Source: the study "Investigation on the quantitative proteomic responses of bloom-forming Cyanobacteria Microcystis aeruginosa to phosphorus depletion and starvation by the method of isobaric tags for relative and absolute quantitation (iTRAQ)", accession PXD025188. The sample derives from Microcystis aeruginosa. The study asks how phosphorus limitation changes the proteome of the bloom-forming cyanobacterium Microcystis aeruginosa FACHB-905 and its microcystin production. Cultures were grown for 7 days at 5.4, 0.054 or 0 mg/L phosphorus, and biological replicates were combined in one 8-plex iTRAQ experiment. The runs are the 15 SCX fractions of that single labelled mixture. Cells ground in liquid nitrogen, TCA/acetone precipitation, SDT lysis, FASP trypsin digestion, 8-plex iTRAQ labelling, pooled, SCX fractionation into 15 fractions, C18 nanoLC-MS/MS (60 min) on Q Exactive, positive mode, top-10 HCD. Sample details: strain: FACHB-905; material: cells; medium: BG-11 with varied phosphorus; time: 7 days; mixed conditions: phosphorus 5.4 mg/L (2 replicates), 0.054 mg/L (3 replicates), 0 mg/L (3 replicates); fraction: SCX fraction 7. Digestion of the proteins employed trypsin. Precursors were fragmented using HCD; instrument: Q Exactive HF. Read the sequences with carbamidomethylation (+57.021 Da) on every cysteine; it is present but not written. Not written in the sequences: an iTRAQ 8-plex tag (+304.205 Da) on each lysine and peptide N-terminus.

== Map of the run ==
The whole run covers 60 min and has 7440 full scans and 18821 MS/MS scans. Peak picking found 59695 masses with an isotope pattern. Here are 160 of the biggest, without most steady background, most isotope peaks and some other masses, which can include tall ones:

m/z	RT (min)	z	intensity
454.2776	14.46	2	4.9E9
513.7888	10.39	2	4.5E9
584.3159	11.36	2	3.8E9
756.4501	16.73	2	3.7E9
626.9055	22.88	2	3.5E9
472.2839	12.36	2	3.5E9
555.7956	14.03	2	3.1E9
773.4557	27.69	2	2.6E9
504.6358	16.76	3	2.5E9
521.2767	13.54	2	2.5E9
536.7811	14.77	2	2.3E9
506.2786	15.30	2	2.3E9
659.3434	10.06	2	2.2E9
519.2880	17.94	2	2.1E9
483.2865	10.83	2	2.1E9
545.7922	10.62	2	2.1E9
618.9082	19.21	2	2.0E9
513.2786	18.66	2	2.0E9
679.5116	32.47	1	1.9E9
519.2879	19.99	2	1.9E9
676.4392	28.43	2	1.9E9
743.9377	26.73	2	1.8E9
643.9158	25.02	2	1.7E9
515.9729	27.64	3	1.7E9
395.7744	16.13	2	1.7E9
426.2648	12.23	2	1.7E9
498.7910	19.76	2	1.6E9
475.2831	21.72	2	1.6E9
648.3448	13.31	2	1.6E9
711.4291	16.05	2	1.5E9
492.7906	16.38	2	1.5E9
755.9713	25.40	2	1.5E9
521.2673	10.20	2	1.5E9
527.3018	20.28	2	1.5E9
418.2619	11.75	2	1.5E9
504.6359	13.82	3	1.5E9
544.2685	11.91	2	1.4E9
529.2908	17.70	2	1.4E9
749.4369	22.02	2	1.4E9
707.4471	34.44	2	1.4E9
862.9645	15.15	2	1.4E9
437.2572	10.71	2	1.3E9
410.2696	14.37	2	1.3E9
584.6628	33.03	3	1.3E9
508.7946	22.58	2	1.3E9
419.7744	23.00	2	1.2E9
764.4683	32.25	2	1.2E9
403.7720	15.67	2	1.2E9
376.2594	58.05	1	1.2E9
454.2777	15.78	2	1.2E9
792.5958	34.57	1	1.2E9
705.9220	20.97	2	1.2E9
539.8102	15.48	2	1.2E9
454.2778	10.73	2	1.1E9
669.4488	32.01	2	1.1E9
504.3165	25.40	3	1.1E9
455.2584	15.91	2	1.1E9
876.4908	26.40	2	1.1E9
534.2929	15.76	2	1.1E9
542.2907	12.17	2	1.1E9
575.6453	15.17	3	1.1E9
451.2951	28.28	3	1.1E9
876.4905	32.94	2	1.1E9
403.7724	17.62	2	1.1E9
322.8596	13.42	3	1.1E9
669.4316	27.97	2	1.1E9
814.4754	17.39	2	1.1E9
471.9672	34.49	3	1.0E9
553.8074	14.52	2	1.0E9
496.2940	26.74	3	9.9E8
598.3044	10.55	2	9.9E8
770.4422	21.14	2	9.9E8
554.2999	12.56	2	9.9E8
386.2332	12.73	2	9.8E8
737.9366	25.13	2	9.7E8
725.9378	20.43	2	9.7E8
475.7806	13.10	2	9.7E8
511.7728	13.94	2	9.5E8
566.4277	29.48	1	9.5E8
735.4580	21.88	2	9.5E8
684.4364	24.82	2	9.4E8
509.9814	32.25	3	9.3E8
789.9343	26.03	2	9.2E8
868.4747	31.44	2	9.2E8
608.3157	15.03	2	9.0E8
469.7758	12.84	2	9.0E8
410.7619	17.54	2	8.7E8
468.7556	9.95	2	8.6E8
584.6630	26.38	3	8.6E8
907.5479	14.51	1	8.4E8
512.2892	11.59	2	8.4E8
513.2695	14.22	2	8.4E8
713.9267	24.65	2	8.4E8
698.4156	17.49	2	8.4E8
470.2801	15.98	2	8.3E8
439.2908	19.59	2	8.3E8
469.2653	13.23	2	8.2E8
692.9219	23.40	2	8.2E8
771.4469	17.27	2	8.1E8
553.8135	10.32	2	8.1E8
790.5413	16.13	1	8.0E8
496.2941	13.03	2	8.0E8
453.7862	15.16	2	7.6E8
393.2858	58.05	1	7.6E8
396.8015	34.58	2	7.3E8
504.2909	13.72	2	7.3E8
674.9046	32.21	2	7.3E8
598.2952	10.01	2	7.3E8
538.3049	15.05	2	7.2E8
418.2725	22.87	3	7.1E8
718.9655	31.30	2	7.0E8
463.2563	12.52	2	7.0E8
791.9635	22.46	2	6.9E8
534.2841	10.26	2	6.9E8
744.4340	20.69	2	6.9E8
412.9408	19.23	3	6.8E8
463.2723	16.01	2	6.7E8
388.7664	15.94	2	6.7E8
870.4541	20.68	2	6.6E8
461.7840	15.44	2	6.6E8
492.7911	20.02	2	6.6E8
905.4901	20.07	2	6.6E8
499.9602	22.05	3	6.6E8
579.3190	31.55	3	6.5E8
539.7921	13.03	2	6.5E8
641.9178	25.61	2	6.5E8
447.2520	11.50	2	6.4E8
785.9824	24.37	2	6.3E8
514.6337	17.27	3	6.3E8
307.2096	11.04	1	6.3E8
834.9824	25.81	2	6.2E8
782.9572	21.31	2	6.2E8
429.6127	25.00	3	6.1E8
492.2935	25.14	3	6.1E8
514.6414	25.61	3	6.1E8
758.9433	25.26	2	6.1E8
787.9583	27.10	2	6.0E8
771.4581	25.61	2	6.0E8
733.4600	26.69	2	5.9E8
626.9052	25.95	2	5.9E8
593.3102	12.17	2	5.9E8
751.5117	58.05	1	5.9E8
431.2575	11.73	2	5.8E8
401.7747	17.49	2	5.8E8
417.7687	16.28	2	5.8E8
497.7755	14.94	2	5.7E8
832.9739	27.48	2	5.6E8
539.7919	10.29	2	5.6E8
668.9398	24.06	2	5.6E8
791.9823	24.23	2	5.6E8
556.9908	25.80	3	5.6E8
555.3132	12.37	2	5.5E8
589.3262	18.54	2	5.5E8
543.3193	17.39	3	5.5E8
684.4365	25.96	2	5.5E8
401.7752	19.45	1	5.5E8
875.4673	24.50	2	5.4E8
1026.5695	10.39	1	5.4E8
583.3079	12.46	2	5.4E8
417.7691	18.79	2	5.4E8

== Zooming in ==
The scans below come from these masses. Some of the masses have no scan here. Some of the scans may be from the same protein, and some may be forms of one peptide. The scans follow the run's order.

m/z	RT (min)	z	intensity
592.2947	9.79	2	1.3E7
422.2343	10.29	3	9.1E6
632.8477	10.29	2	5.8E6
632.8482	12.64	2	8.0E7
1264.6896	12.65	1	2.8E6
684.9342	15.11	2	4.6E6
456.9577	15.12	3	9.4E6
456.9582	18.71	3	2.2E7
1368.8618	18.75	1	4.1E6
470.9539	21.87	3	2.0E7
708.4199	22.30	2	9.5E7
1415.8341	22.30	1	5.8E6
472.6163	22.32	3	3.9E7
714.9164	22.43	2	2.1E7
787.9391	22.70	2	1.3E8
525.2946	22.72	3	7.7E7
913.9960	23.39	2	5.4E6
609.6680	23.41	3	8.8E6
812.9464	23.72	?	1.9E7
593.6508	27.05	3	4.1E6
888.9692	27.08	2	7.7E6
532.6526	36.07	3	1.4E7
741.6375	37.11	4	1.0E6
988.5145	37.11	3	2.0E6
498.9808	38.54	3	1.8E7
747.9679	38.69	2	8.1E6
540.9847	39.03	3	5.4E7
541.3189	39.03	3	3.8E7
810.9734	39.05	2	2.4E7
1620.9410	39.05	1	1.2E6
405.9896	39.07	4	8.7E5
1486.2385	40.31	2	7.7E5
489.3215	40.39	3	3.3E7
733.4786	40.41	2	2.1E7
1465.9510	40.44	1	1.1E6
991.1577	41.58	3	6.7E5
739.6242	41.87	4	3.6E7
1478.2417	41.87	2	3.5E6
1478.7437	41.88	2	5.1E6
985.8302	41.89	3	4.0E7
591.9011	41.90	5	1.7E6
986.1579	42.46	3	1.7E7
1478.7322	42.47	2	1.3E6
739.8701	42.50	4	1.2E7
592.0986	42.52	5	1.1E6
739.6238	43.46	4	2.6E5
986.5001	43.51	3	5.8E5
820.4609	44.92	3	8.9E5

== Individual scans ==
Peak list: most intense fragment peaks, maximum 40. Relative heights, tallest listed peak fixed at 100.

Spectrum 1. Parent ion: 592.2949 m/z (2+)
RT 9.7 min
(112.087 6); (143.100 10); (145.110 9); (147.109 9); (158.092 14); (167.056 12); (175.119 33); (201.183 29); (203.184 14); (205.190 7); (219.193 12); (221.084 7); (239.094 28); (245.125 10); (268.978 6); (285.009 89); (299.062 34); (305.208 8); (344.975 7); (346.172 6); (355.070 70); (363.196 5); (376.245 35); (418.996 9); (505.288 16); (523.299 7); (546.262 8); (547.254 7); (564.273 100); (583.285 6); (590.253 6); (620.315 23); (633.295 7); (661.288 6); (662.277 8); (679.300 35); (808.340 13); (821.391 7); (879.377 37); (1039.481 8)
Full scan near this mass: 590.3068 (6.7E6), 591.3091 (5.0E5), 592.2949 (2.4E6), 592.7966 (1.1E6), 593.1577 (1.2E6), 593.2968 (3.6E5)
Best hit: AEN[+0.9840]SNTSR
Confidence: firm
Fragment matches: {"175.12": "y1", "363.20": "y3", "564.27": "y5", "679.30": "y6", "808.34": "y7", "376.25": "b1", "505.29": "b2", "620.32": "b3", "821.39": "b5", "158.09": "y1-NH3", "245.13": "y2-NH3", "346.17": "y3-NH3", "546.26": "y5-H2O", "547.25": "y5-NH3", "661.29": "y6-H2O", "662.28": "y6-NH3", "583.29": "p-H2O^2", "112.09": "imm R-NH3"}

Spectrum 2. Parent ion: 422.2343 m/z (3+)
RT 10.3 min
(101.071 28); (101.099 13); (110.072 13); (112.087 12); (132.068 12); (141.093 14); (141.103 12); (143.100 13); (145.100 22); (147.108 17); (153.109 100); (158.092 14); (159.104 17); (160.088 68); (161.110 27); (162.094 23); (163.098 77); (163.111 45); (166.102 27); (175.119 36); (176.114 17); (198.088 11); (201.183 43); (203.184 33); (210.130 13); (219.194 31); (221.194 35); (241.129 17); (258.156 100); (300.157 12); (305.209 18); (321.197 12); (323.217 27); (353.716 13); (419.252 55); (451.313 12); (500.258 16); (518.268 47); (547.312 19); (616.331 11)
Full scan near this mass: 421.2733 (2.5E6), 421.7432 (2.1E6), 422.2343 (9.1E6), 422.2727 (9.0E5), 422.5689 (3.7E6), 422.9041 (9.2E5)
Best hit: NQSIGANTR
Confidence: firm
Fragment matches: {"175.12": "y1", "518.27": "y5", "419.25": "b1", "547.31": "b2", "158.09": "y1-NH3", "258.16": "y2-H2O", "500.26": "y5-H2O", "616.33": "b3-H2O", "101.07": "imm Q", "112.09": "imm R-NH3"}

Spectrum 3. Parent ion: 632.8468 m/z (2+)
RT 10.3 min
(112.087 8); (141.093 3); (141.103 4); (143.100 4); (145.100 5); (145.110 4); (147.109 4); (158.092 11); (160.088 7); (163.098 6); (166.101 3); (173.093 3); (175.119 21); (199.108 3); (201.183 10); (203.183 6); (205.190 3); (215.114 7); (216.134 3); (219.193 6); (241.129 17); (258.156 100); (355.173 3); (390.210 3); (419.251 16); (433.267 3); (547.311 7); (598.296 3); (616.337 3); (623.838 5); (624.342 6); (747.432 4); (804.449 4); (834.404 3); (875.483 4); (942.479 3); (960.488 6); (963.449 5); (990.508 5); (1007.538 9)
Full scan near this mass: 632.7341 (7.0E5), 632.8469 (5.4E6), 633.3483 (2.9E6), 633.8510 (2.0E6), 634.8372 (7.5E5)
The same neutral mass as scan 2, at another charge and at about the same time. Shared peaks include scan 2's b1, b2 and y1.
Best hit: NQSIGANTR
Confidence: firm
Fragment matches: {"175.12": "y1", "390.21": "y3", "419.25": "b1", "547.31": "b2", "747.43": "b4", "804.45": "b5", "875.48": "b6", "158.09": "y1-NH3", "258.16": "y2-H2O", "616.34": "b3-H2O", "623.84": "p-H2O^2", "624.34": "p-NH3^2", "112.09": "imm R-NH3"}

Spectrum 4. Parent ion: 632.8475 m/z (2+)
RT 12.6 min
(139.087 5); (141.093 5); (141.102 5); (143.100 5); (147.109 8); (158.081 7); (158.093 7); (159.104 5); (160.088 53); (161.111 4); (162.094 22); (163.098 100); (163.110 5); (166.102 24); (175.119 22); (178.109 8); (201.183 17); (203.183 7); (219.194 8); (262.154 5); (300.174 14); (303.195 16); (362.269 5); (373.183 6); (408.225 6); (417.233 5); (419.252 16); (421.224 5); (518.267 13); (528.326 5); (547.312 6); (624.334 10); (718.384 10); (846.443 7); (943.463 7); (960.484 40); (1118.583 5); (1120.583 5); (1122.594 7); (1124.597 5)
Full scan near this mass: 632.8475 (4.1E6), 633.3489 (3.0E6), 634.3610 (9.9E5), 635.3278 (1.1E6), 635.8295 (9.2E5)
The same neutral mass as scan 2, in a different charge state, but 2 min later. Shared peaks include scan 2's b1, b2, y1 and y5.
Best hit: NQSIGANTR
Confidence: firm
Fragment matches: {"175.12": "y1", "518.27": "y5", "718.38": "y7", "846.44": "y8", "419.25": "b1", "547.31": "b2", "158.09": "y1-NH3", "373.18": "y3-NH3", "624.33": "p-NH3^2"}

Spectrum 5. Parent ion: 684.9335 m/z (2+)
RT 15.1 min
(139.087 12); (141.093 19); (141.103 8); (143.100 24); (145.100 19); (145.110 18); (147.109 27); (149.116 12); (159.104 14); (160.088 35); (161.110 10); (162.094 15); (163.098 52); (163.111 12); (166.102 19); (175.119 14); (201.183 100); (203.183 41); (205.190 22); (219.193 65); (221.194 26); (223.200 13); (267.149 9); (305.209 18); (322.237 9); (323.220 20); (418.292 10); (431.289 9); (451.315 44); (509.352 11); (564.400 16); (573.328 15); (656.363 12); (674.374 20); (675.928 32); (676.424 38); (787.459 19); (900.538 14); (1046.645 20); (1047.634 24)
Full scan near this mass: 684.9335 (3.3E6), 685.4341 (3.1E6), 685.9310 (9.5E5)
Best hit: TANTIIK
Confidence: good
Fragment matches: {"451.32": "y1", "564.40": "y2", "573.33": "b3-H2O", "674.37": "b4-H2O", "787.46": "b5-H2O", "900.54": "b6-H2O", "675.93": "p-H2O^2", "676.42": "p-NH3^2"}

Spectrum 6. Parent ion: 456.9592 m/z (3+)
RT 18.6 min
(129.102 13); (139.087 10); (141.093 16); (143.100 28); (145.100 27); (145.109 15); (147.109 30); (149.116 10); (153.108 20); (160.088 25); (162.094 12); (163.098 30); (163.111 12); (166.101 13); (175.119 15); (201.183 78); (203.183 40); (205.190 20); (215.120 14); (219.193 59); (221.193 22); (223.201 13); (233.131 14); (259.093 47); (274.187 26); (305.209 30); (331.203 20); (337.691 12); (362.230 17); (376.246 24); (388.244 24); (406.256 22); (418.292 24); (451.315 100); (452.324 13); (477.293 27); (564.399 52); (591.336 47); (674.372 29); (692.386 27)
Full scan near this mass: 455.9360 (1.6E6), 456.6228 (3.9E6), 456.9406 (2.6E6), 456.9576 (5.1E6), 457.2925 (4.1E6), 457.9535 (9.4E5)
Best hit: TANTIIK
Confidence: firm
Fragment matches: {"451.32": "y1", "564.40": "y2", "406.26": "b1", "477.29": "b2", "591.34": "b3", "692.39": "b4", "274.19": "y2-NH3^2", "674.37": "b4-H2O", "305.21": "tag ion"}

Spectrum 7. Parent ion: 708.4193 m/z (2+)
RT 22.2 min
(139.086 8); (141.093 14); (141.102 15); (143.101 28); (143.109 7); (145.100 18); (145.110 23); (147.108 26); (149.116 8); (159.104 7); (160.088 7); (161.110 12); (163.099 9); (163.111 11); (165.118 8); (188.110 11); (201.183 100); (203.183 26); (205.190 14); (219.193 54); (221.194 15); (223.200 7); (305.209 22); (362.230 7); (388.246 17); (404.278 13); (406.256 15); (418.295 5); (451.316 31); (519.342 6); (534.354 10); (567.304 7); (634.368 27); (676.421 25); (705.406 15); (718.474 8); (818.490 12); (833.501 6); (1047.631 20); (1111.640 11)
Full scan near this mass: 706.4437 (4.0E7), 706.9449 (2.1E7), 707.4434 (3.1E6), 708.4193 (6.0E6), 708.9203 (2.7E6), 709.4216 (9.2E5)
Best hit: TIDALM[+15.9949]K
Confidence: firm
Fragment matches: {"451.32": "y1", "406.26": "b1", "519.34": "b2", "634.37": "b3", "705.41": "b4", "818.49": "b5", "534.35": "y2-CH4SO", "718.47": "y4-CH4SO", "833.50": "y5-CH4SO", "676.42": "p-CH4SO^2", "305.21": "tag ion"}

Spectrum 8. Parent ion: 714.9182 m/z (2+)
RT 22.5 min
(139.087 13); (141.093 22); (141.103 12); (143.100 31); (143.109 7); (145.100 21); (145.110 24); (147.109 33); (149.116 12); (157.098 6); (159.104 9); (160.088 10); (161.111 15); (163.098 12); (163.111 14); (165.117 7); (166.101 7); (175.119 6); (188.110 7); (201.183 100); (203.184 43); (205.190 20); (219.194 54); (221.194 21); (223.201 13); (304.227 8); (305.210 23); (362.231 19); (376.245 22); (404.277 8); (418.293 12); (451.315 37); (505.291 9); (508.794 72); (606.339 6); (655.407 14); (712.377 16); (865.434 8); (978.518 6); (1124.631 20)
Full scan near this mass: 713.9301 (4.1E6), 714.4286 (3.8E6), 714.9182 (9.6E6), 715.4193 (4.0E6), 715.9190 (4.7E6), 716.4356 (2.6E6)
Best hit: AETMAGLK
Confidence: good
Fragment matches: {"451.32": "y1", "376.25": "b1", "505.29": "b2", "606.34": "b3", "865.43": "b6", "978.52": "b7", "305.21": "tag ion"}

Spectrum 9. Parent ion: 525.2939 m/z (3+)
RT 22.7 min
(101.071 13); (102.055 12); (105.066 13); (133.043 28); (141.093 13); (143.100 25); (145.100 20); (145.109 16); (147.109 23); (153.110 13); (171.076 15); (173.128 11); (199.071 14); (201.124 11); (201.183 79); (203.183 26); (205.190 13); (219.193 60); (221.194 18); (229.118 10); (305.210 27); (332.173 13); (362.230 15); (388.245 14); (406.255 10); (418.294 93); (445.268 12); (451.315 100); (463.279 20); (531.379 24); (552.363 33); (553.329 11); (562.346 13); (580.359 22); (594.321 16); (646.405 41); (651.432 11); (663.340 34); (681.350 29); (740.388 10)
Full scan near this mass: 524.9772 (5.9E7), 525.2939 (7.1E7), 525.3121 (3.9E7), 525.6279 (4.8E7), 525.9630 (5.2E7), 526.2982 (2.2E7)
Best hit: LLDTSCEK
Confidence: firm
Fragment matches: {"451.32": "y1", "580.36": "y2", "740.39": "y3", "418.29": "b1", "531.38": "b2", "646.41": "b3", "562.35": "y2-H2O", "102.06": "imm E", "133.04": "imm C(cam)", "305.21": "tag ion"}

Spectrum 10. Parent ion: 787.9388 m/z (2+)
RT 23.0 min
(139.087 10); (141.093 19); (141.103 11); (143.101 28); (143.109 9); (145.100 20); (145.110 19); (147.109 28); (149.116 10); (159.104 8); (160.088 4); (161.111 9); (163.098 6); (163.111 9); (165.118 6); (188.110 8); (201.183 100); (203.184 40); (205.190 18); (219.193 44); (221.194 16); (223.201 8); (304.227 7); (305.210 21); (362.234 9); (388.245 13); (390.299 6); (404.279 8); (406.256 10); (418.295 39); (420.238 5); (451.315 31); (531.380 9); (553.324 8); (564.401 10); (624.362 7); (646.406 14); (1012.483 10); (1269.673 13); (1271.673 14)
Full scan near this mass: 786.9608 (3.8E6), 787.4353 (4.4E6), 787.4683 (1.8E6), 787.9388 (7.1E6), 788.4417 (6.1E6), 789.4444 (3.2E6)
Best hit: none found

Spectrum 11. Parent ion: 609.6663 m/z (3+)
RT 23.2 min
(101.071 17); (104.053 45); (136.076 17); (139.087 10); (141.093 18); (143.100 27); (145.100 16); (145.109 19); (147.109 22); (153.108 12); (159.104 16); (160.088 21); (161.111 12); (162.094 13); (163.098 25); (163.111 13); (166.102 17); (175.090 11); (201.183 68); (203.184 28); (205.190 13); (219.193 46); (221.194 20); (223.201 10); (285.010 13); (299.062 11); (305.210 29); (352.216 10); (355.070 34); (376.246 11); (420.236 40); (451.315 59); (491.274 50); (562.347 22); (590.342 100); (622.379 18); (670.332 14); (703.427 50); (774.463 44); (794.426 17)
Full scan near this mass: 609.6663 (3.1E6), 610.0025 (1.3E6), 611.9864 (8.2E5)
Best hit: DAVLAMQGN[+0.9840]GNK
Confidence: good
Fragment matches: {"451.32": "y1", "622.38": "y3", "794.43": "y5", "420.24": "b1", "491.27": "b2", "590.34": "b3", "703.43": "b4", "774.46": "b5", "562.35": "a3", "101.07": "imm Q", "104.05": "imm M", "305.21": "tag ion"}

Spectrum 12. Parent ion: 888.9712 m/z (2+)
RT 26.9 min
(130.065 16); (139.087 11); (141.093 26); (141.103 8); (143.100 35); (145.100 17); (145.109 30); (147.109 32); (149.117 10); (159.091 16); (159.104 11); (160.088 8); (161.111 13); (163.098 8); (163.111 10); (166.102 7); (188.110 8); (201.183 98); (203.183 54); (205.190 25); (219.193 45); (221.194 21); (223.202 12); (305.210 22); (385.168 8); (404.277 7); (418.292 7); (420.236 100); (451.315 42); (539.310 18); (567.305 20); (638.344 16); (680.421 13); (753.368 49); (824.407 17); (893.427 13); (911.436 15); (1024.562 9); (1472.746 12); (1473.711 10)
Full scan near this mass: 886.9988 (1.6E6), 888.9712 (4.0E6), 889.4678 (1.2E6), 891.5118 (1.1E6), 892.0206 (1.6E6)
Best hit: DFADASWTQK
Confidence: firm
Fragment matches: {"451.32": "y1", "680.42": "y3", "1024.56": "y6", "420.24": "b1", "567.31": "b2", "638.34": "b3", "753.37": "b4", "824.41": "b5", "911.44": "b6", "893.43": "b6-H2O", "539.31": "a2", "159.09": "imm W", "305.21": "tag ion"}

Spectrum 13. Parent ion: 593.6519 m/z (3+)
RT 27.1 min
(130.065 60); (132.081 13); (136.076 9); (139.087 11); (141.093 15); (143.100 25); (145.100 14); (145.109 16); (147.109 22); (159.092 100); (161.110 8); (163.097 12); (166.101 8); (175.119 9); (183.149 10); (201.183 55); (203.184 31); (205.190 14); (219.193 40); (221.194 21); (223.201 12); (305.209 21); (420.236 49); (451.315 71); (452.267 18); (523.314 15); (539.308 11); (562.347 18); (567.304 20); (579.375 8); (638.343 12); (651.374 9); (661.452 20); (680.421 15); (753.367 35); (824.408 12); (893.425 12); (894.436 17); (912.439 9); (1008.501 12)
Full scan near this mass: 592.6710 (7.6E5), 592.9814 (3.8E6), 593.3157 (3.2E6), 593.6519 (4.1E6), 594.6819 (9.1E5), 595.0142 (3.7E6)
Best hit: DFADASWTQK selected as M+2
Confidence: firm
Fragment matches: {"451.32": "y1", "579.38": "y2", "680.42": "y3", "420.24": "b1", "567.30": "b2", "638.34": "b3", "753.37": "b4", "824.41": "b5", "562.35": "y2-NH3", "893.43": "b6-H2O", "539.31": "a2", "159.09": "imm W", "305.21": "tag ion", "894.44": "b6-H2O M+1"}

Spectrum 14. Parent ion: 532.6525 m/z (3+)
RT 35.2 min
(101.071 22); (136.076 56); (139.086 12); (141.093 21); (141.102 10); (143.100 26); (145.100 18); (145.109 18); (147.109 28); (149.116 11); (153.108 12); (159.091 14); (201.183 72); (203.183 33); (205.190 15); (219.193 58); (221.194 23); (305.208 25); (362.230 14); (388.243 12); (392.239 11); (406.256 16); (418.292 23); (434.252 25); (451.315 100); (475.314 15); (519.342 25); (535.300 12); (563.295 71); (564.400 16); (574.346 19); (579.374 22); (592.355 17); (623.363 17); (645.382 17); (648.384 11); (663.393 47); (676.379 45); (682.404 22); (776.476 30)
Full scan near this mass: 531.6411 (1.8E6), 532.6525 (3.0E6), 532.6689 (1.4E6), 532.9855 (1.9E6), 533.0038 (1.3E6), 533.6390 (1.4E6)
Best hit: EEILQDLK
Confidence: fair
Fragment matches: {"451.32": "y1", "564.40": "y2", "434.25": "b1", "563.30": "b2", "676.38": "b3", "406.26": "a1", "535.30": "a2", "648.38": "a3", "101.07": "imm Q", "305.21": "tag ion"}

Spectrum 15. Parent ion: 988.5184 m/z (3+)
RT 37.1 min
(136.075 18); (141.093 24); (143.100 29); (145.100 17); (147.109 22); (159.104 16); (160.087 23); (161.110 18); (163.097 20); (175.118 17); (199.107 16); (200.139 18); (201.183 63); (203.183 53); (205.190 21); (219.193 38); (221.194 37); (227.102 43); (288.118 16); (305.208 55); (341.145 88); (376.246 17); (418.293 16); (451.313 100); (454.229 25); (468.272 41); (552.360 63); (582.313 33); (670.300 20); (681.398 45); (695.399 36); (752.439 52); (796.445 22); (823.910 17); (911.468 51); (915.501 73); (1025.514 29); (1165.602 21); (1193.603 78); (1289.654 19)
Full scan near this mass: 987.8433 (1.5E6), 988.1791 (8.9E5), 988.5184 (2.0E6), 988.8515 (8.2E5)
Best hit: YNITN[+0.9840]GGPAPENITDAIYAETK selected as M+2
Confidence: good
Fragment matches: {"451.31": "y1", "552.36": "y2", "681.40": "y3", "752.44": "y4", "915.50": "y5", "468.27": "b1", "582.31": "b2", "695.40": "b3", "796.45": "b4", "911.47": "b5", "1025.51": "b7", "1193.60": "b9", "1165.60": "a9", "199.11": "internal PE-CO", "227.10": "internal PE", "288.12": "internal TDA", "341.15": "internal PEN", "454.23": "internal PENI", "670.30": "internal PENITD", "136.08": "imm Y", "305.21": "tag ion"}

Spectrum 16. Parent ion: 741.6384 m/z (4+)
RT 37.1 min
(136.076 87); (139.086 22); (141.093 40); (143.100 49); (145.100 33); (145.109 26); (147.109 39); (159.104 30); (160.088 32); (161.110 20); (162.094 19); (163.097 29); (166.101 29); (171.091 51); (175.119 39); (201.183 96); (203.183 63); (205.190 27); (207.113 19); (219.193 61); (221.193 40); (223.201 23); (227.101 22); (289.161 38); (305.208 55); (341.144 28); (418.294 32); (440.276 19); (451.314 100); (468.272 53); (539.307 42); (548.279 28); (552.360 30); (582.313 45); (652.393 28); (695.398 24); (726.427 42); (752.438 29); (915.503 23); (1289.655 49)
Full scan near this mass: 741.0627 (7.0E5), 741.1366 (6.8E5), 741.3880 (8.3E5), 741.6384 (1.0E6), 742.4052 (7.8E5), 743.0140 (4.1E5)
Best hit: YNITN[+0.9840]GGPAPENITDAIYAETK selected as M+2
Confidence: fair
Also possible: YNITNGGPAPEN[+0.9840]ITDAIYAETK selected as M+2 - speculative; YNITNGGPAPENITDAIYAETK selected as M+3 - speculative
A deamidated peptide is hard to tell from a heavier isotope of the unmodified one.
Fragment matches under the best match: {"451.31": "y1", "552.36": "y2", "752.44": "y4", "915.50": "y5", "468.27": "b1", "582.31": "b2", "695.40": "b3", "440.28": "a1", "341.14": "internal PEN", "136.08": "imm Y", "305.21": "tag ion"}

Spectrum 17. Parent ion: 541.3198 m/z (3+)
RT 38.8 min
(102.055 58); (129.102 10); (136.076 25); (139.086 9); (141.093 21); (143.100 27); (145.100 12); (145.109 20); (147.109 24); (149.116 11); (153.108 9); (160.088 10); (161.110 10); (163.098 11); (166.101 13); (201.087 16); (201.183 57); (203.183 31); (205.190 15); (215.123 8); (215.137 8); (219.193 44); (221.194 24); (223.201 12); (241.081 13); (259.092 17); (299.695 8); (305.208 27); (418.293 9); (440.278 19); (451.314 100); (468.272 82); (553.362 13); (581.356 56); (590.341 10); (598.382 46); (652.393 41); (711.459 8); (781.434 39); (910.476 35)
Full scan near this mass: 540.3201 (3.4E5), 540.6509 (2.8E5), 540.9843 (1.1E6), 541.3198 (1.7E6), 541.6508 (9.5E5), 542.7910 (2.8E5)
Best hit: YLAEELFK selected as M+1
Confidence: firm
Fragment matches: {"451.31": "y1", "598.38": "y2", "299.70": "y2^2", "711.46": "y3", "468.27": "b1", "581.36": "b2", "652.39": "b3", "781.43": "b4", "910.48": "b5", "440.28": "a1", "553.36": "a2", "201.09": "internal AE", "241.08": "internal EE-H2O", "259.09": "internal EE", "102.06": "imm E", "136.08": "imm Y", "305.21": "tag ion"}

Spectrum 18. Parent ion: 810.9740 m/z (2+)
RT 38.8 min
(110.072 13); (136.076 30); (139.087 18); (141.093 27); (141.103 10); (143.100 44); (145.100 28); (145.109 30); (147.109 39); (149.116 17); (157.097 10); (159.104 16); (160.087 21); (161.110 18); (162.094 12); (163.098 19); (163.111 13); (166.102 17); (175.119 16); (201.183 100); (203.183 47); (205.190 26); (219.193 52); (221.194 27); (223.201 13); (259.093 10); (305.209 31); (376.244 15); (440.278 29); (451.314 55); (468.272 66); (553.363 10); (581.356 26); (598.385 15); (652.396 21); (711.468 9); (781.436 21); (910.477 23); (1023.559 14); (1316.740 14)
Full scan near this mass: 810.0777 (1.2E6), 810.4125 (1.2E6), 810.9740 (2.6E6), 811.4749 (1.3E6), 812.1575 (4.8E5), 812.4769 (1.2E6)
Best hit: YLAEELFK
Confidence: firm
Fragment matches: {"451.31": "y1", "598.39": "y2", "711.47": "y3", "468.27": "b1", "581.36": "b2", "652.40": "b3", "781.44": "b4", "910.48": "b5", "1023.56": "b6", "440.28": "a1", "553.36": "a2", "136.08": "imm Y", "305.21": "tag ion"}

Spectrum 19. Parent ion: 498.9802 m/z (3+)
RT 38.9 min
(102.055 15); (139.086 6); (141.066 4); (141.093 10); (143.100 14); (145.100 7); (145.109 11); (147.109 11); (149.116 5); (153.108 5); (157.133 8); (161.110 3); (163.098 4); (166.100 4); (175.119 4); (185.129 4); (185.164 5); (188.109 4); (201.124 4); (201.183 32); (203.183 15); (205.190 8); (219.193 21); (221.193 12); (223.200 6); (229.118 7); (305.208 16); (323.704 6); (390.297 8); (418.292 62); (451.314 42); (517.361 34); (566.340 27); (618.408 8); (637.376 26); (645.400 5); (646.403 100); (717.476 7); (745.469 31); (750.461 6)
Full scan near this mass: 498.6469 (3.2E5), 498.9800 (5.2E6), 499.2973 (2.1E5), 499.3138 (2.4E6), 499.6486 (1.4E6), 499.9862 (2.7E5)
Best hit: LVEVLADK
Confidence: firm
Fragment matches: {"451.31": "y1", "566.34": "y2", "637.38": "y3", "750.46": "y4", "418.29": "b1", "517.36": "b2", "646.40": "b3", "745.47": "b4", "390.30": "a1", "618.41": "a3", "717.48": "a4", "157.13": "internal LA-CO", "185.13": "internal LA", "201.12": "internal VE-CO", "229.12": "internal VE", "102.06": "imm E", "305.21": "tag ion"}

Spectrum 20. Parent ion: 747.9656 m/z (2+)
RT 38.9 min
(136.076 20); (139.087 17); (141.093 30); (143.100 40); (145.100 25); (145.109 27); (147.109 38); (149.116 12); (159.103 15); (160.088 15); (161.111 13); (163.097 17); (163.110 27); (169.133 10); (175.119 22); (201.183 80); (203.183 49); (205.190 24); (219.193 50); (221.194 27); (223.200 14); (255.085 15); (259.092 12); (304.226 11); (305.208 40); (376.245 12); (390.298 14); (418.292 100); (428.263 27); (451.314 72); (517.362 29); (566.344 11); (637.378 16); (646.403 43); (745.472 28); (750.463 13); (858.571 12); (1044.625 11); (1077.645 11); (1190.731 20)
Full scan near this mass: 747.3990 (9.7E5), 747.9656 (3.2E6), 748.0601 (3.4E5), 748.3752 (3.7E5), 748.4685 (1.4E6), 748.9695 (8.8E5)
Same neutral mass as scan 19, in a different charge state and at about the same time. The peaks in common include scan 19's b1, b2, b3, b4, y1, y2, y3 and y4.
Best hit: LVEVLADK
Confidence: firm
Fragment matches: {"451.31": "y1", "566.34": "y2", "637.38": "y3", "750.46": "y4", "1077.65": "y7", "418.29": "b1", "517.36": "b2", "646.40": "b3", "745.47": "b4", "858.57": "b5", "1044.63": "b7", "390.30": "a1"}

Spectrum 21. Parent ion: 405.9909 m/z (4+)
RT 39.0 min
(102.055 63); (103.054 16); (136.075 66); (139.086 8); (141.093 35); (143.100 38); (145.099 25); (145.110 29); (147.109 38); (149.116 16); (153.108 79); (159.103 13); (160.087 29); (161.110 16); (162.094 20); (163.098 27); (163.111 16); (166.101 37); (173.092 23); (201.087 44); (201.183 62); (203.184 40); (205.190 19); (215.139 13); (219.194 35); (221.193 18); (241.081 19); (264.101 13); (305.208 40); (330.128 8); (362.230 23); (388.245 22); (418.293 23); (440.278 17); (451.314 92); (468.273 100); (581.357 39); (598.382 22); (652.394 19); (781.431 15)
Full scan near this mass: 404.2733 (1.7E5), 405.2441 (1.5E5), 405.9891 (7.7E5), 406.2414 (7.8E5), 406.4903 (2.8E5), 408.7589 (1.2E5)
Same neutral mass as scan 18, at another charge and at about the same time. Recurring here: that scan's b1, b2, b3, b4, y1 and y2.
Best hit: YLAEELFK
Confidence: firm
Fragment matches: {"451.31": "y1", "598.38": "y2", "468.27": "b1", "581.36": "b2", "652.39": "b3", "781.43": "b4", "440.28": "a1", "330.13": "internal AEE", "102.06": "imm E", "136.08": "imm Y"}

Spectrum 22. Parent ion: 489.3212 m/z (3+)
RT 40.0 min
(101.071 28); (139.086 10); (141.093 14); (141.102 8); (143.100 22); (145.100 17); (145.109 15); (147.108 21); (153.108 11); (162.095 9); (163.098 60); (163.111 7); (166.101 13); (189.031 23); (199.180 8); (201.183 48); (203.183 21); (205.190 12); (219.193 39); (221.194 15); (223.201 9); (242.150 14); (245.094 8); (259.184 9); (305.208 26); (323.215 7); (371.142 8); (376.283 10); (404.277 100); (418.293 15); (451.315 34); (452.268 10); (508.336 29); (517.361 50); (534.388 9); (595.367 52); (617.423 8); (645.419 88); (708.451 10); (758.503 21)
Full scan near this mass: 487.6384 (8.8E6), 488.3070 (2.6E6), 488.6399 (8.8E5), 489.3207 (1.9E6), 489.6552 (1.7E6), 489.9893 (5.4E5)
Best hit: VLQLISGK
Confidence: firm
Fragment matches: {"451.32": "y1", "508.34": "y2", "595.37": "y3", "708.45": "y4", "404.28": "b1", "517.36": "b2", "645.42": "b3", "758.50": "b4", "376.28": "a1", "617.42": "a3", "242.15": "internal LQ", "101.07": "imm Q", "305.21": "tag ion"}

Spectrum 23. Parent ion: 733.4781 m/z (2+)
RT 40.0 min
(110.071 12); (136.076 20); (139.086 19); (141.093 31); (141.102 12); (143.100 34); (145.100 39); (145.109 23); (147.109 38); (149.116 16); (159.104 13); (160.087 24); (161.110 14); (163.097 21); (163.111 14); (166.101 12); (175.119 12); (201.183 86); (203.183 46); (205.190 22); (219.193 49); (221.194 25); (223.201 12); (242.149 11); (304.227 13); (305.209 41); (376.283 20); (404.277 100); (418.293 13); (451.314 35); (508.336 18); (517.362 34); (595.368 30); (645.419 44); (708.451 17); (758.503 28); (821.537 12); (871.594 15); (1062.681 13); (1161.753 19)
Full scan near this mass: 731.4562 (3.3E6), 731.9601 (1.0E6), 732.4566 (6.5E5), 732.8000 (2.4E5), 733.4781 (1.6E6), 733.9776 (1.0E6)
Same neutral mass as scan 22, in a different charge state and at about the same time. The peaks in common include scan 22's b1, b2, b3, b4, y1, y2, y3 and y4.
Best hit: VLQLISGK
Confidence: firm
Fragment matches: {"451.31": "y1", "508.34": "y2", "595.37": "y3", "708.45": "y4", "821.54": "y5", "1062.68": "y7", "404.28": "b1", "517.36": "b2", "645.42": "b3", "758.50": "b4", "871.59": "b5", "376.28": "a1", "305.21": "tag ion"}

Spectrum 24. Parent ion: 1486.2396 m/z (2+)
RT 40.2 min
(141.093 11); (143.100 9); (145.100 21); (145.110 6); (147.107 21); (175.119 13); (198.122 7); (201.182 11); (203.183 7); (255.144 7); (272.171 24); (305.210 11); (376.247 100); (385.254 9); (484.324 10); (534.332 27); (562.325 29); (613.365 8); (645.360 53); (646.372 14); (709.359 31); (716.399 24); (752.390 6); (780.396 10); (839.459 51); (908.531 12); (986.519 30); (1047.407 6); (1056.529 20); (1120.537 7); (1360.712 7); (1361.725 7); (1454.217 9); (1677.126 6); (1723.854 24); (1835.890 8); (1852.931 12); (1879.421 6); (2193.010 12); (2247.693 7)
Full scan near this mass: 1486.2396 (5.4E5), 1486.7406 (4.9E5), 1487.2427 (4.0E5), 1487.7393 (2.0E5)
Best hit: AWM[+15.9949]APQDQPHENFIFPEEVLPR
Confidence: firm
Fragment matches: {"175.12": "y1", "272.17": "y2", "385.25": "y3", "484.32": "y4", "613.37": "y5", "839.46": "y7", "986.52": "y8", "1360.71": "y11", "1723.85": "y14", "376.25": "b1", "562.33": "b2", "709.36": "b3", "780.40": "b4", "1120.54": "b7", "255.14": "y2-NH3", "645.36": "b3-CH4SO", "716.40": "b4-CH4SO", "1056.53": "b7-CH4SO", "534.33": "a2", "305.21": "tag ion", "1361.73": "y11 M+1"}

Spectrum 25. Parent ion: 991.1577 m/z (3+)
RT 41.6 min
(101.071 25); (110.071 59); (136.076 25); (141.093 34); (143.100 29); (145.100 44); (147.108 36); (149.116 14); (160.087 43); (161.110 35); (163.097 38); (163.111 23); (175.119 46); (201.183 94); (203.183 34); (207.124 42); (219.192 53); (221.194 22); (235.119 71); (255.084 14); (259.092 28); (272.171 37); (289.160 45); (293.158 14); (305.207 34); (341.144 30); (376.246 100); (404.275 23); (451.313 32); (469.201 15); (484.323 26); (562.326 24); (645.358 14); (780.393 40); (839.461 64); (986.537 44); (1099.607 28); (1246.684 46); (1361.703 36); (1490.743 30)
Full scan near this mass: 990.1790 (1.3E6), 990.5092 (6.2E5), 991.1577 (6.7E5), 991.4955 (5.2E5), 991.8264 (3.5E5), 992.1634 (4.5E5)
The same neutral mass as scan 24, at another charge. The peaks in common include that scan's b1, b2, b4, y1, y2, y4, y7 and y8.
Best hit: AWM[+15.9949]APQDQPHENFIFPEEVLPR
Confidence: good
Fragment matches: {"175.12": "y1", "272.17": "y2", "484.32": "y4", "839.46": "y7", "986.54": "y8", "1099.61": "y9", "1246.68": "y10", "376.25": "b1", "562.33": "b2", "780.39": "b4", "341.14": "internal PQD", "469.20": "internal PQDQ", "101.07": "imm Q", "110.07": "imm H"}

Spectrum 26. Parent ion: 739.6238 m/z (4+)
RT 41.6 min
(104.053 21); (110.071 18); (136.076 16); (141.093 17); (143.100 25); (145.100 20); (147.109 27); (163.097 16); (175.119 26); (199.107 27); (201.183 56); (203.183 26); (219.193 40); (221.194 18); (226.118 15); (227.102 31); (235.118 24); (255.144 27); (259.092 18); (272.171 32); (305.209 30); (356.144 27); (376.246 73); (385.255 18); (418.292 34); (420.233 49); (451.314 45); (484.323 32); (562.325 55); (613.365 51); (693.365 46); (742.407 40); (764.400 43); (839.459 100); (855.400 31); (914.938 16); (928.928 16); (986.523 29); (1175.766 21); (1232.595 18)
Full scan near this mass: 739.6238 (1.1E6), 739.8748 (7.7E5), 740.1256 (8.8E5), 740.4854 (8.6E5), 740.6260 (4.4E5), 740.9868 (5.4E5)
Relative to scan 25, this peptide measures about 15.99 Da lighter. Shared peaks include that scan's b1, b2, y1, y2, y4, y7 and y8. Moved by the same mass: that scan's b4 to 764.40.
Best hit: AWMAPQDQPHENFIFPEEVLPR
Confidence: firm
Fragment matches: {"175.12": "y1", "272.17": "y2", "385.26": "y3", "484.32": "y4", "613.37": "y5", "742.41": "y6", "839.46": "y7", "420.23": "y7^2", "986.52": "y8", "376.25": "b1", "562.33": "b2", "693.37": "b3", "764.40": "b4", "1232.60": "b8", "855.40": "b12^2", "928.93": "b13^2", "255.14": "y2-NH3", "199.11": "internal PE-CO", "226.12": "internal PQ", "227.10": "internal PE", "235.12": "internal PH", "259.09": "internal EE", "356.14": "internal PEE", "104.05": "imm M", "110.07": "imm H", "305.21": "tag ion"}

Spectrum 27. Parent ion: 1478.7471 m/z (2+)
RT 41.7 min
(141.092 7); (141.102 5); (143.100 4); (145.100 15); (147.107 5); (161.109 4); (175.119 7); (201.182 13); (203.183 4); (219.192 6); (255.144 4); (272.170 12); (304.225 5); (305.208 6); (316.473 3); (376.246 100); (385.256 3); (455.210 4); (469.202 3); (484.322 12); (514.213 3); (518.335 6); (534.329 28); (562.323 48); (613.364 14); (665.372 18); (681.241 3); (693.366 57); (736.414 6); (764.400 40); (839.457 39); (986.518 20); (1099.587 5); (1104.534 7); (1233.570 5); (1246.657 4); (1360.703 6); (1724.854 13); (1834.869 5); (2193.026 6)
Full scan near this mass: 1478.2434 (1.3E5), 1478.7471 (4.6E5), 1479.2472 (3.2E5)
Best hit: AWMAPQDQ[+0.9840]PHENFIFPEEVLPR
Confidence: tentative
Also possible: AWMAPQDQPHENFIFPEEVLPR selected as M+1 - speculative; AWMAPQDQPHEN[+0.9840]FIFPEEVLPR - speculative
A deamidated peptide is hard to tell from a heavier isotope of the unmodified one.
Fragment matches under the best match: {"175.12": "y1", "272.17": "y2", "385.26": "y3", "484.32": "y4", "613.36": "y5", "839.46": "y7", "986.52": "y8", "1099.59": "y9", "1246.66": "y10", "1360.70": "y11", "2193.03": "y18", "376.25": "b1", "562.32": "b2", "693.37": "b3", "764.40": "b4", "1104.53": "b7", "1233.57": "b8", "255.14": "y2-NH3", "1834.87": "y15-H2O", "534.33": "a2", "665.37": "a3", "455.21": "internal PEEV", "305.21": "tag ion"}

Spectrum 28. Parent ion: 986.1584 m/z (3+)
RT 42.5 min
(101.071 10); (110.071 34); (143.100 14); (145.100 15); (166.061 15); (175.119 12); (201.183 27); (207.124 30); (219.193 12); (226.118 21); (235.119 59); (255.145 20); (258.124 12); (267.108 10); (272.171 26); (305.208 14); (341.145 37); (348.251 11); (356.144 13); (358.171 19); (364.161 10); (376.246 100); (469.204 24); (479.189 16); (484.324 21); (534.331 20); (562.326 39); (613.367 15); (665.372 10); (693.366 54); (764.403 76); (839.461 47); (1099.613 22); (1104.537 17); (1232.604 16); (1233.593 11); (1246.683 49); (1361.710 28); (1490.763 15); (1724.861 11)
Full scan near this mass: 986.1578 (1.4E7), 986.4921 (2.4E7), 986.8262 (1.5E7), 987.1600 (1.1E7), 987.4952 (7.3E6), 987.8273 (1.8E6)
Against scan 26, this peptide measures about 0.99 Da heavier. Recurring here: scan 26's b3, b4, b8, y1, y2, y4, y5 and y7.
Best hit: AWMAPQDQPHEN[+0.9840]FIFPEEVLPR
Confidence: firm
Fragment matches: {"175.12": "y1", "272.17": "y2", "484.32": "y4", "613.37": "y5", "839.46": "y7", "1099.61": "y9", "1246.68": "y10", "1361.71": "y11", "1490.76": "y12", "1724.86": "y14", "376.25": "b1", "562.33": "b2", "693.37": "b3", "764.40": "b4", "1104.54": "b7", "1232.60": "b8", "255.15": "y2-NH3", "348.25": "a1", "534.33": "a2", "665.37": "a3", "207.12": "internal PH-CO", "226.12": "internal PQ", "235.12": "internal PH", "267.11": "internal HE", "341.15": "internal PQD", "356.14": "internal PEE", "364.16": "internal PHE", "469.20": "internal PQDQ", "479.19": "internal PHEN[+0.9840]", "101.07": "imm Q", "110.07": "imm H"}

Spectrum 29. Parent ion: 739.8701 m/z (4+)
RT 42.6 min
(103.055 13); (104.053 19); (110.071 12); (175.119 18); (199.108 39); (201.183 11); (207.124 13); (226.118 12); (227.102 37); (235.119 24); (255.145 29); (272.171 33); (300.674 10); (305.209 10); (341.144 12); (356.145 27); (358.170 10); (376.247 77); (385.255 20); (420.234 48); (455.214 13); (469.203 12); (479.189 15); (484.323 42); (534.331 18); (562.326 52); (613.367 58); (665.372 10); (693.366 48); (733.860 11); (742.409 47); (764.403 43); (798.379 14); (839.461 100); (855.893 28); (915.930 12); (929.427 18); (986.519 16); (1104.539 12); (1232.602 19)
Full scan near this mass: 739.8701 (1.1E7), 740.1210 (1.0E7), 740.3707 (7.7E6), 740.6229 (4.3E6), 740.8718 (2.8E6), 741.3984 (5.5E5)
The same neutral mass as scan 28, in a different charge state and at about the same time. Recurring here: that scan's b4, b7, b8, y1, y2, y4, y5 and y7.
Best hit: AWMAPQDQPHEN[+0.9840]FIFPEEVLPR
Confidence: good
Fragment matches: {"175.12": "y1", "272.17": "y2", "385.26": "y3", "484.32": "y4", "613.37": "y5", "742.41": "y6", "839.46": "y7", "420.23": "y7^2", "986.52": "y8", "376.25": "b1", "562.33": "b2", "693.37": "b3", "764.40": "b4", "1104.54": "b7", "1232.60": "b8", "733.86": "b10^2", "798.38": "b11^2", "855.89": "b12^2", "929.43": "b13^2", "255.15": "y2-NH3", "534.33": "a2", "665.37": "a3", "199.11": "internal PE-CO", "207.12": "internal PH-CO", "226.12": "internal PQ", "227.10": "internal PE", "235.12": "internal PH", "341.14": "internal PQD", "356.15": "internal PEE", "455.21": "internal PEEV", "469.20": "internal PQDQ", "479.19": "internal PHEN[+0.9840]", "104.05": "imm M", "110.07": "imm H", "305.21": "tag ion"}

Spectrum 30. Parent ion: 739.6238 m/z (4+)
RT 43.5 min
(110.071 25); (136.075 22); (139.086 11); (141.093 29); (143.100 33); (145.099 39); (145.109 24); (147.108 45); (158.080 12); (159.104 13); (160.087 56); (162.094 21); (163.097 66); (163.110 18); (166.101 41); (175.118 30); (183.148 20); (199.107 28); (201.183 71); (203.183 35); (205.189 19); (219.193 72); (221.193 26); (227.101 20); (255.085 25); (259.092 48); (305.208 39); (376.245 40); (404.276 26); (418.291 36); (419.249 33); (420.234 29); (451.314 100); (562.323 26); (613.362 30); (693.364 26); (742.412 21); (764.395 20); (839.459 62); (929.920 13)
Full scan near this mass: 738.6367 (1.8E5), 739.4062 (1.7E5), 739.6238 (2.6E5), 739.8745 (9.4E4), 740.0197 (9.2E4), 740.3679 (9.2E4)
Same precursor as scan 26, but 2 min later. The peaks in common include scan 26's b2, b3, b4, y1, y5, y6, y7 and y7^2.
Best hit: AWMAPQDQPHENFIFPEEVLPR
Confidence: good
Fragment matches: {"175.12": "y1", "613.36": "y5", "742.41": "y6", "839.46": "y7", "420.23": "y7^2", "376.25": "b1", "562.32": "b2", "693.36": "b3", "764.40": "b4", "110.07": "imm H", "305.21": "tag ion"}

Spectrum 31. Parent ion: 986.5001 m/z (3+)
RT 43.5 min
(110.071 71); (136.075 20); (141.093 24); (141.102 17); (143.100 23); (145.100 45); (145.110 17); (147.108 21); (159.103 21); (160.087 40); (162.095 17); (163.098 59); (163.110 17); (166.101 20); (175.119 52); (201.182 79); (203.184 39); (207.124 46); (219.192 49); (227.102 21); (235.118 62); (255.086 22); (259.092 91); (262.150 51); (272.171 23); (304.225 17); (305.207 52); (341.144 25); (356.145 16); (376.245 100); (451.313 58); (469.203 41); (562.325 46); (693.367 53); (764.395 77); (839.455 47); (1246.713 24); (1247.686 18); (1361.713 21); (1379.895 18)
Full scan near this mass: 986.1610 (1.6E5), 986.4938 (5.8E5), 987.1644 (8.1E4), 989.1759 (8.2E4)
Best hit: AWMAPQDQPHENFIFPEEVLPR selected as M+2
Confidence: fair
Also possible: AWMAPQDQPHEN[+0.9840]FIFPEEVLPR selected as M+1 - speculative
A deamidated peptide is hard to tell from a heavier isotope of the unmodified one.
Fragment matches under the best match: {"175.12": "y1", "272.17": "y2", "839.46": "y7", "376.25": "b1", "562.33": "b2", "693.37": "b3", "764.40": "b4", "341.14": "internal PQD", "356.15": "internal PEE", "469.20": "internal PQDQ", "110.07": "imm H"}

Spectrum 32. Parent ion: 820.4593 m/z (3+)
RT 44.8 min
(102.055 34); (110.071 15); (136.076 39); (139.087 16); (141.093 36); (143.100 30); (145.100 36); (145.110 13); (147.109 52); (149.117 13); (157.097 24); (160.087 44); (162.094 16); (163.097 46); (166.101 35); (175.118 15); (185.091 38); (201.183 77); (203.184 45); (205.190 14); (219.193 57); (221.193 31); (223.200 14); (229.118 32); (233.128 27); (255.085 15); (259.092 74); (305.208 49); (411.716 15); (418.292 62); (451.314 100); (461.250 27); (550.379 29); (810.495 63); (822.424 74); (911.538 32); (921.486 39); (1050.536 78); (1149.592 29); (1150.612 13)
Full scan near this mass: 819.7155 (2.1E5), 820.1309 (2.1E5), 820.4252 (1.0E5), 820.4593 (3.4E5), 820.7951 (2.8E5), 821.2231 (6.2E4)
Best hit: LGTMDVEVIDAVTPYVK selected as M+1
Confidence: firm
Fragment matches: {"451.31": "y1", "550.38": "y2", "810.50": "y4", "911.54": "y5", "418.29": "b1", "822.42": "b5", "921.49": "b6", "1050.54": "b7", "1149.59": "b8", "102.06": "imm E", "136.08": "imm Y", "305.21": "tag ion"}

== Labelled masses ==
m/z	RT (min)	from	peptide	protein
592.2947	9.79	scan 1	AEN[+0.9840]SNTSR	asnS
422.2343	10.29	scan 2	NQSIGANTR	fus
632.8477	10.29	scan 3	NQSIGANTR	fus
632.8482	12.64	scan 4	NQSIGANTR	fus
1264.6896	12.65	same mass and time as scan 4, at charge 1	NQSIGANTR	fus
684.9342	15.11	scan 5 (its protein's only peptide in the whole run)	TANTIIK	ABC-type urea transport system substrate-binding protein (B0JPD3) (rests on one peptide)
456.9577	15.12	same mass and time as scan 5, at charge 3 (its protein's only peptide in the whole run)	TANTIIK	ABC-type urea transport system substrate-binding protein (B0JPD3) (rests on one peptide)
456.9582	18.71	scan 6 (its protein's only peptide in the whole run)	TANTIIK	ABC-type urea transport system substrate-binding protein (B0JPD3) (rests on one peptide)
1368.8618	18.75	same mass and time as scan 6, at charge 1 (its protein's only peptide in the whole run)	TANTIIK	ABC-type urea transport system substrate-binding protein (B0JPD3) (rests on one peptide)
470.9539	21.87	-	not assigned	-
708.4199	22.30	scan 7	TIDALM[+15.9949]K	rpsJ
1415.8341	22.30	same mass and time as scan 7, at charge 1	TIDALM[+15.9949]K	rpsJ
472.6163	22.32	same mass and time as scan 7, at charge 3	TIDALM[+15.9949]K	rpsJ
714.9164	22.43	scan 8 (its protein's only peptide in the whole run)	AETMAGLK	rbfA (rests on one peptide)
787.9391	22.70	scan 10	not assigned	-
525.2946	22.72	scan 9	LLDTSCEK	rpsJ
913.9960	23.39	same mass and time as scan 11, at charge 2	DAVLAMQGN[+0.9840]GNK	fus
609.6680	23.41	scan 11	DAVLAMQGN[+0.9840]GNK	fus
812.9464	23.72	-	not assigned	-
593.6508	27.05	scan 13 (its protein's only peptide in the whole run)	DFADASWTQK selected as M+2	Blue-copper-protein-like protein (B0JW64) (rests on one peptide)
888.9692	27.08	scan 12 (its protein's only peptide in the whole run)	DFADASWTQK	Blue-copper-protein-like protein (B0JW64) (rests on one peptide)
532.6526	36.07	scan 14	EEILQDLK (uncertain)	fus, if the peptide is right
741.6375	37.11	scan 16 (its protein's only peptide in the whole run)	YNITN[+0.9840]GGPAPENITDAIYAETK selected as M+2 (uncertain)	phosphoglucomutase (alpha-D-glucose-1,6-bisphosphate-dependent) (B0JY16) (rests on one peptide)
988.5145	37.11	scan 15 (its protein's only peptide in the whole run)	YNITN[+0.9840]GGPAPENITDAIYAETK selected as M+2	phosphoglucomutase (alpha-D-glucose-1,6-bisphosphate-dependent) (B0JY16) (rests on one peptide)
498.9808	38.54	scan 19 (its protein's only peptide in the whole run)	LVEVLADK	pgl (rests on one peptide)
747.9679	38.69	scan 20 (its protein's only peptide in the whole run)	LVEVLADK	pgl (rests on one peptide)
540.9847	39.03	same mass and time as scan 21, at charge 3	YLAEELFK	asnS
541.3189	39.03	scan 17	YLAEELFK selected as M+1	asnS
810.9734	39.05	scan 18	YLAEELFK	asnS
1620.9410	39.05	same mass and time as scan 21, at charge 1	YLAEELFK	asnS
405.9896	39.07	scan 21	YLAEELFK	asnS
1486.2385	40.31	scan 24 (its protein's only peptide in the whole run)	AWM[+15.9949]APQDQPHENFIFPEEVLPR	psbD1 (rests on one peptide)
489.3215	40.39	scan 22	VLQLISGK	fus
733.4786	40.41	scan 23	VLQLISGK	fus
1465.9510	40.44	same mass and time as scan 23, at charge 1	VLQLISGK	fus
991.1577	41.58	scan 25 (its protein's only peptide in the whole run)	AWM[+15.9949]APQDQPHENFIFPEEVLPR	psbD1 (rests on one peptide)
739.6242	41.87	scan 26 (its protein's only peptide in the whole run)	AWMAPQDQPHENFIFPEEVLPR	psbD1 (rests on one peptide)
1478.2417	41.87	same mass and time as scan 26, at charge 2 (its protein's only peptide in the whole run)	AWMAPQDQPHENFIFPEEVLPR	psbD1 (rests on one peptide)
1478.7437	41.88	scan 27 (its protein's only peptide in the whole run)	AWMAPQDQ[+0.9840]PHENFIFPEEVLPR (uncertain)	psbD1 (rests on one peptide)
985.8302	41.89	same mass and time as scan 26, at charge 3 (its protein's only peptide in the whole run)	AWMAPQDQPHENFIFPEEVLPR	psbD1 (rests on one peptide)
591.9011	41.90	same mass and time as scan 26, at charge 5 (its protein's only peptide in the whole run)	AWMAPQDQPHENFIFPEEVLPR	psbD1 (rests on one peptide)
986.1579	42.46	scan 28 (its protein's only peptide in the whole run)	AWMAPQDQPHEN[+0.9840]FIFPEEVLPR	psbD1 (rests on one peptide)
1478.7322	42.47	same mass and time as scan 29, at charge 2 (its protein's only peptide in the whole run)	AWMAPQDQPHEN[+0.9840]FIFPEEVLPR	psbD1 (rests on one peptide)
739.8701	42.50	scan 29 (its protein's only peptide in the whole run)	AWMAPQDQPHEN[+0.9840]FIFPEEVLPR	psbD1 (rests on one peptide)
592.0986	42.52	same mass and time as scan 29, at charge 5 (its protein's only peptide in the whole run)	AWMAPQDQPHEN[+0.9840]FIFPEEVLPR	psbD1 (rests on one peptide)
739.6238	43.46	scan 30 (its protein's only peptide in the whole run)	AWMAPQDQPHENFIFPEEVLPR	psbD1 (rests on one peptide)
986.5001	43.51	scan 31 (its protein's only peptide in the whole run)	AWMAPQDQPHENFIFPEEVLPR selected as M+2 (uncertain)	psbD1 (rests on one peptide)
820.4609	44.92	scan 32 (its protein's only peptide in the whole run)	LGTMDVEVIDAVTPYVK selected as M+1	phosphoglucomutase (alpha-D-glucose-1,6-bisphosphate-dependent) (B0JY16) (rests on one peptide)

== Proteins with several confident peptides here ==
- Scans 1, 17, 18 and 21: 2 peptides of Asparagine--tRNA ligase (asnS, B0JN99). These scans cover residues 223-230 and 332-339 of its 454 residues.
- Scans 2, 3, 4, 11, 22 and 23: 3 peptides of Elongation factor EF-G (fus, B0JHL1). These scans cover residues 2-10, 598-605 and 666-677 of its 677 residues. Scan 14 may belong here too.
- Scans 7 and 9: 2 peptides of Small ribosomal subunit protein uS10 (rpsJ, B0JSD9). These scans cover residues 20-27 and 86-92 of its 105 residues.
- Scans 15, 16 and 32: 2 peptides of phosphoglucomutase (alpha-D-glucose-1,6-bisphosphate-dependent) (MAE_52320, B0JY16). These scans cover residues 127-148 and 171-187 of its 544 residues.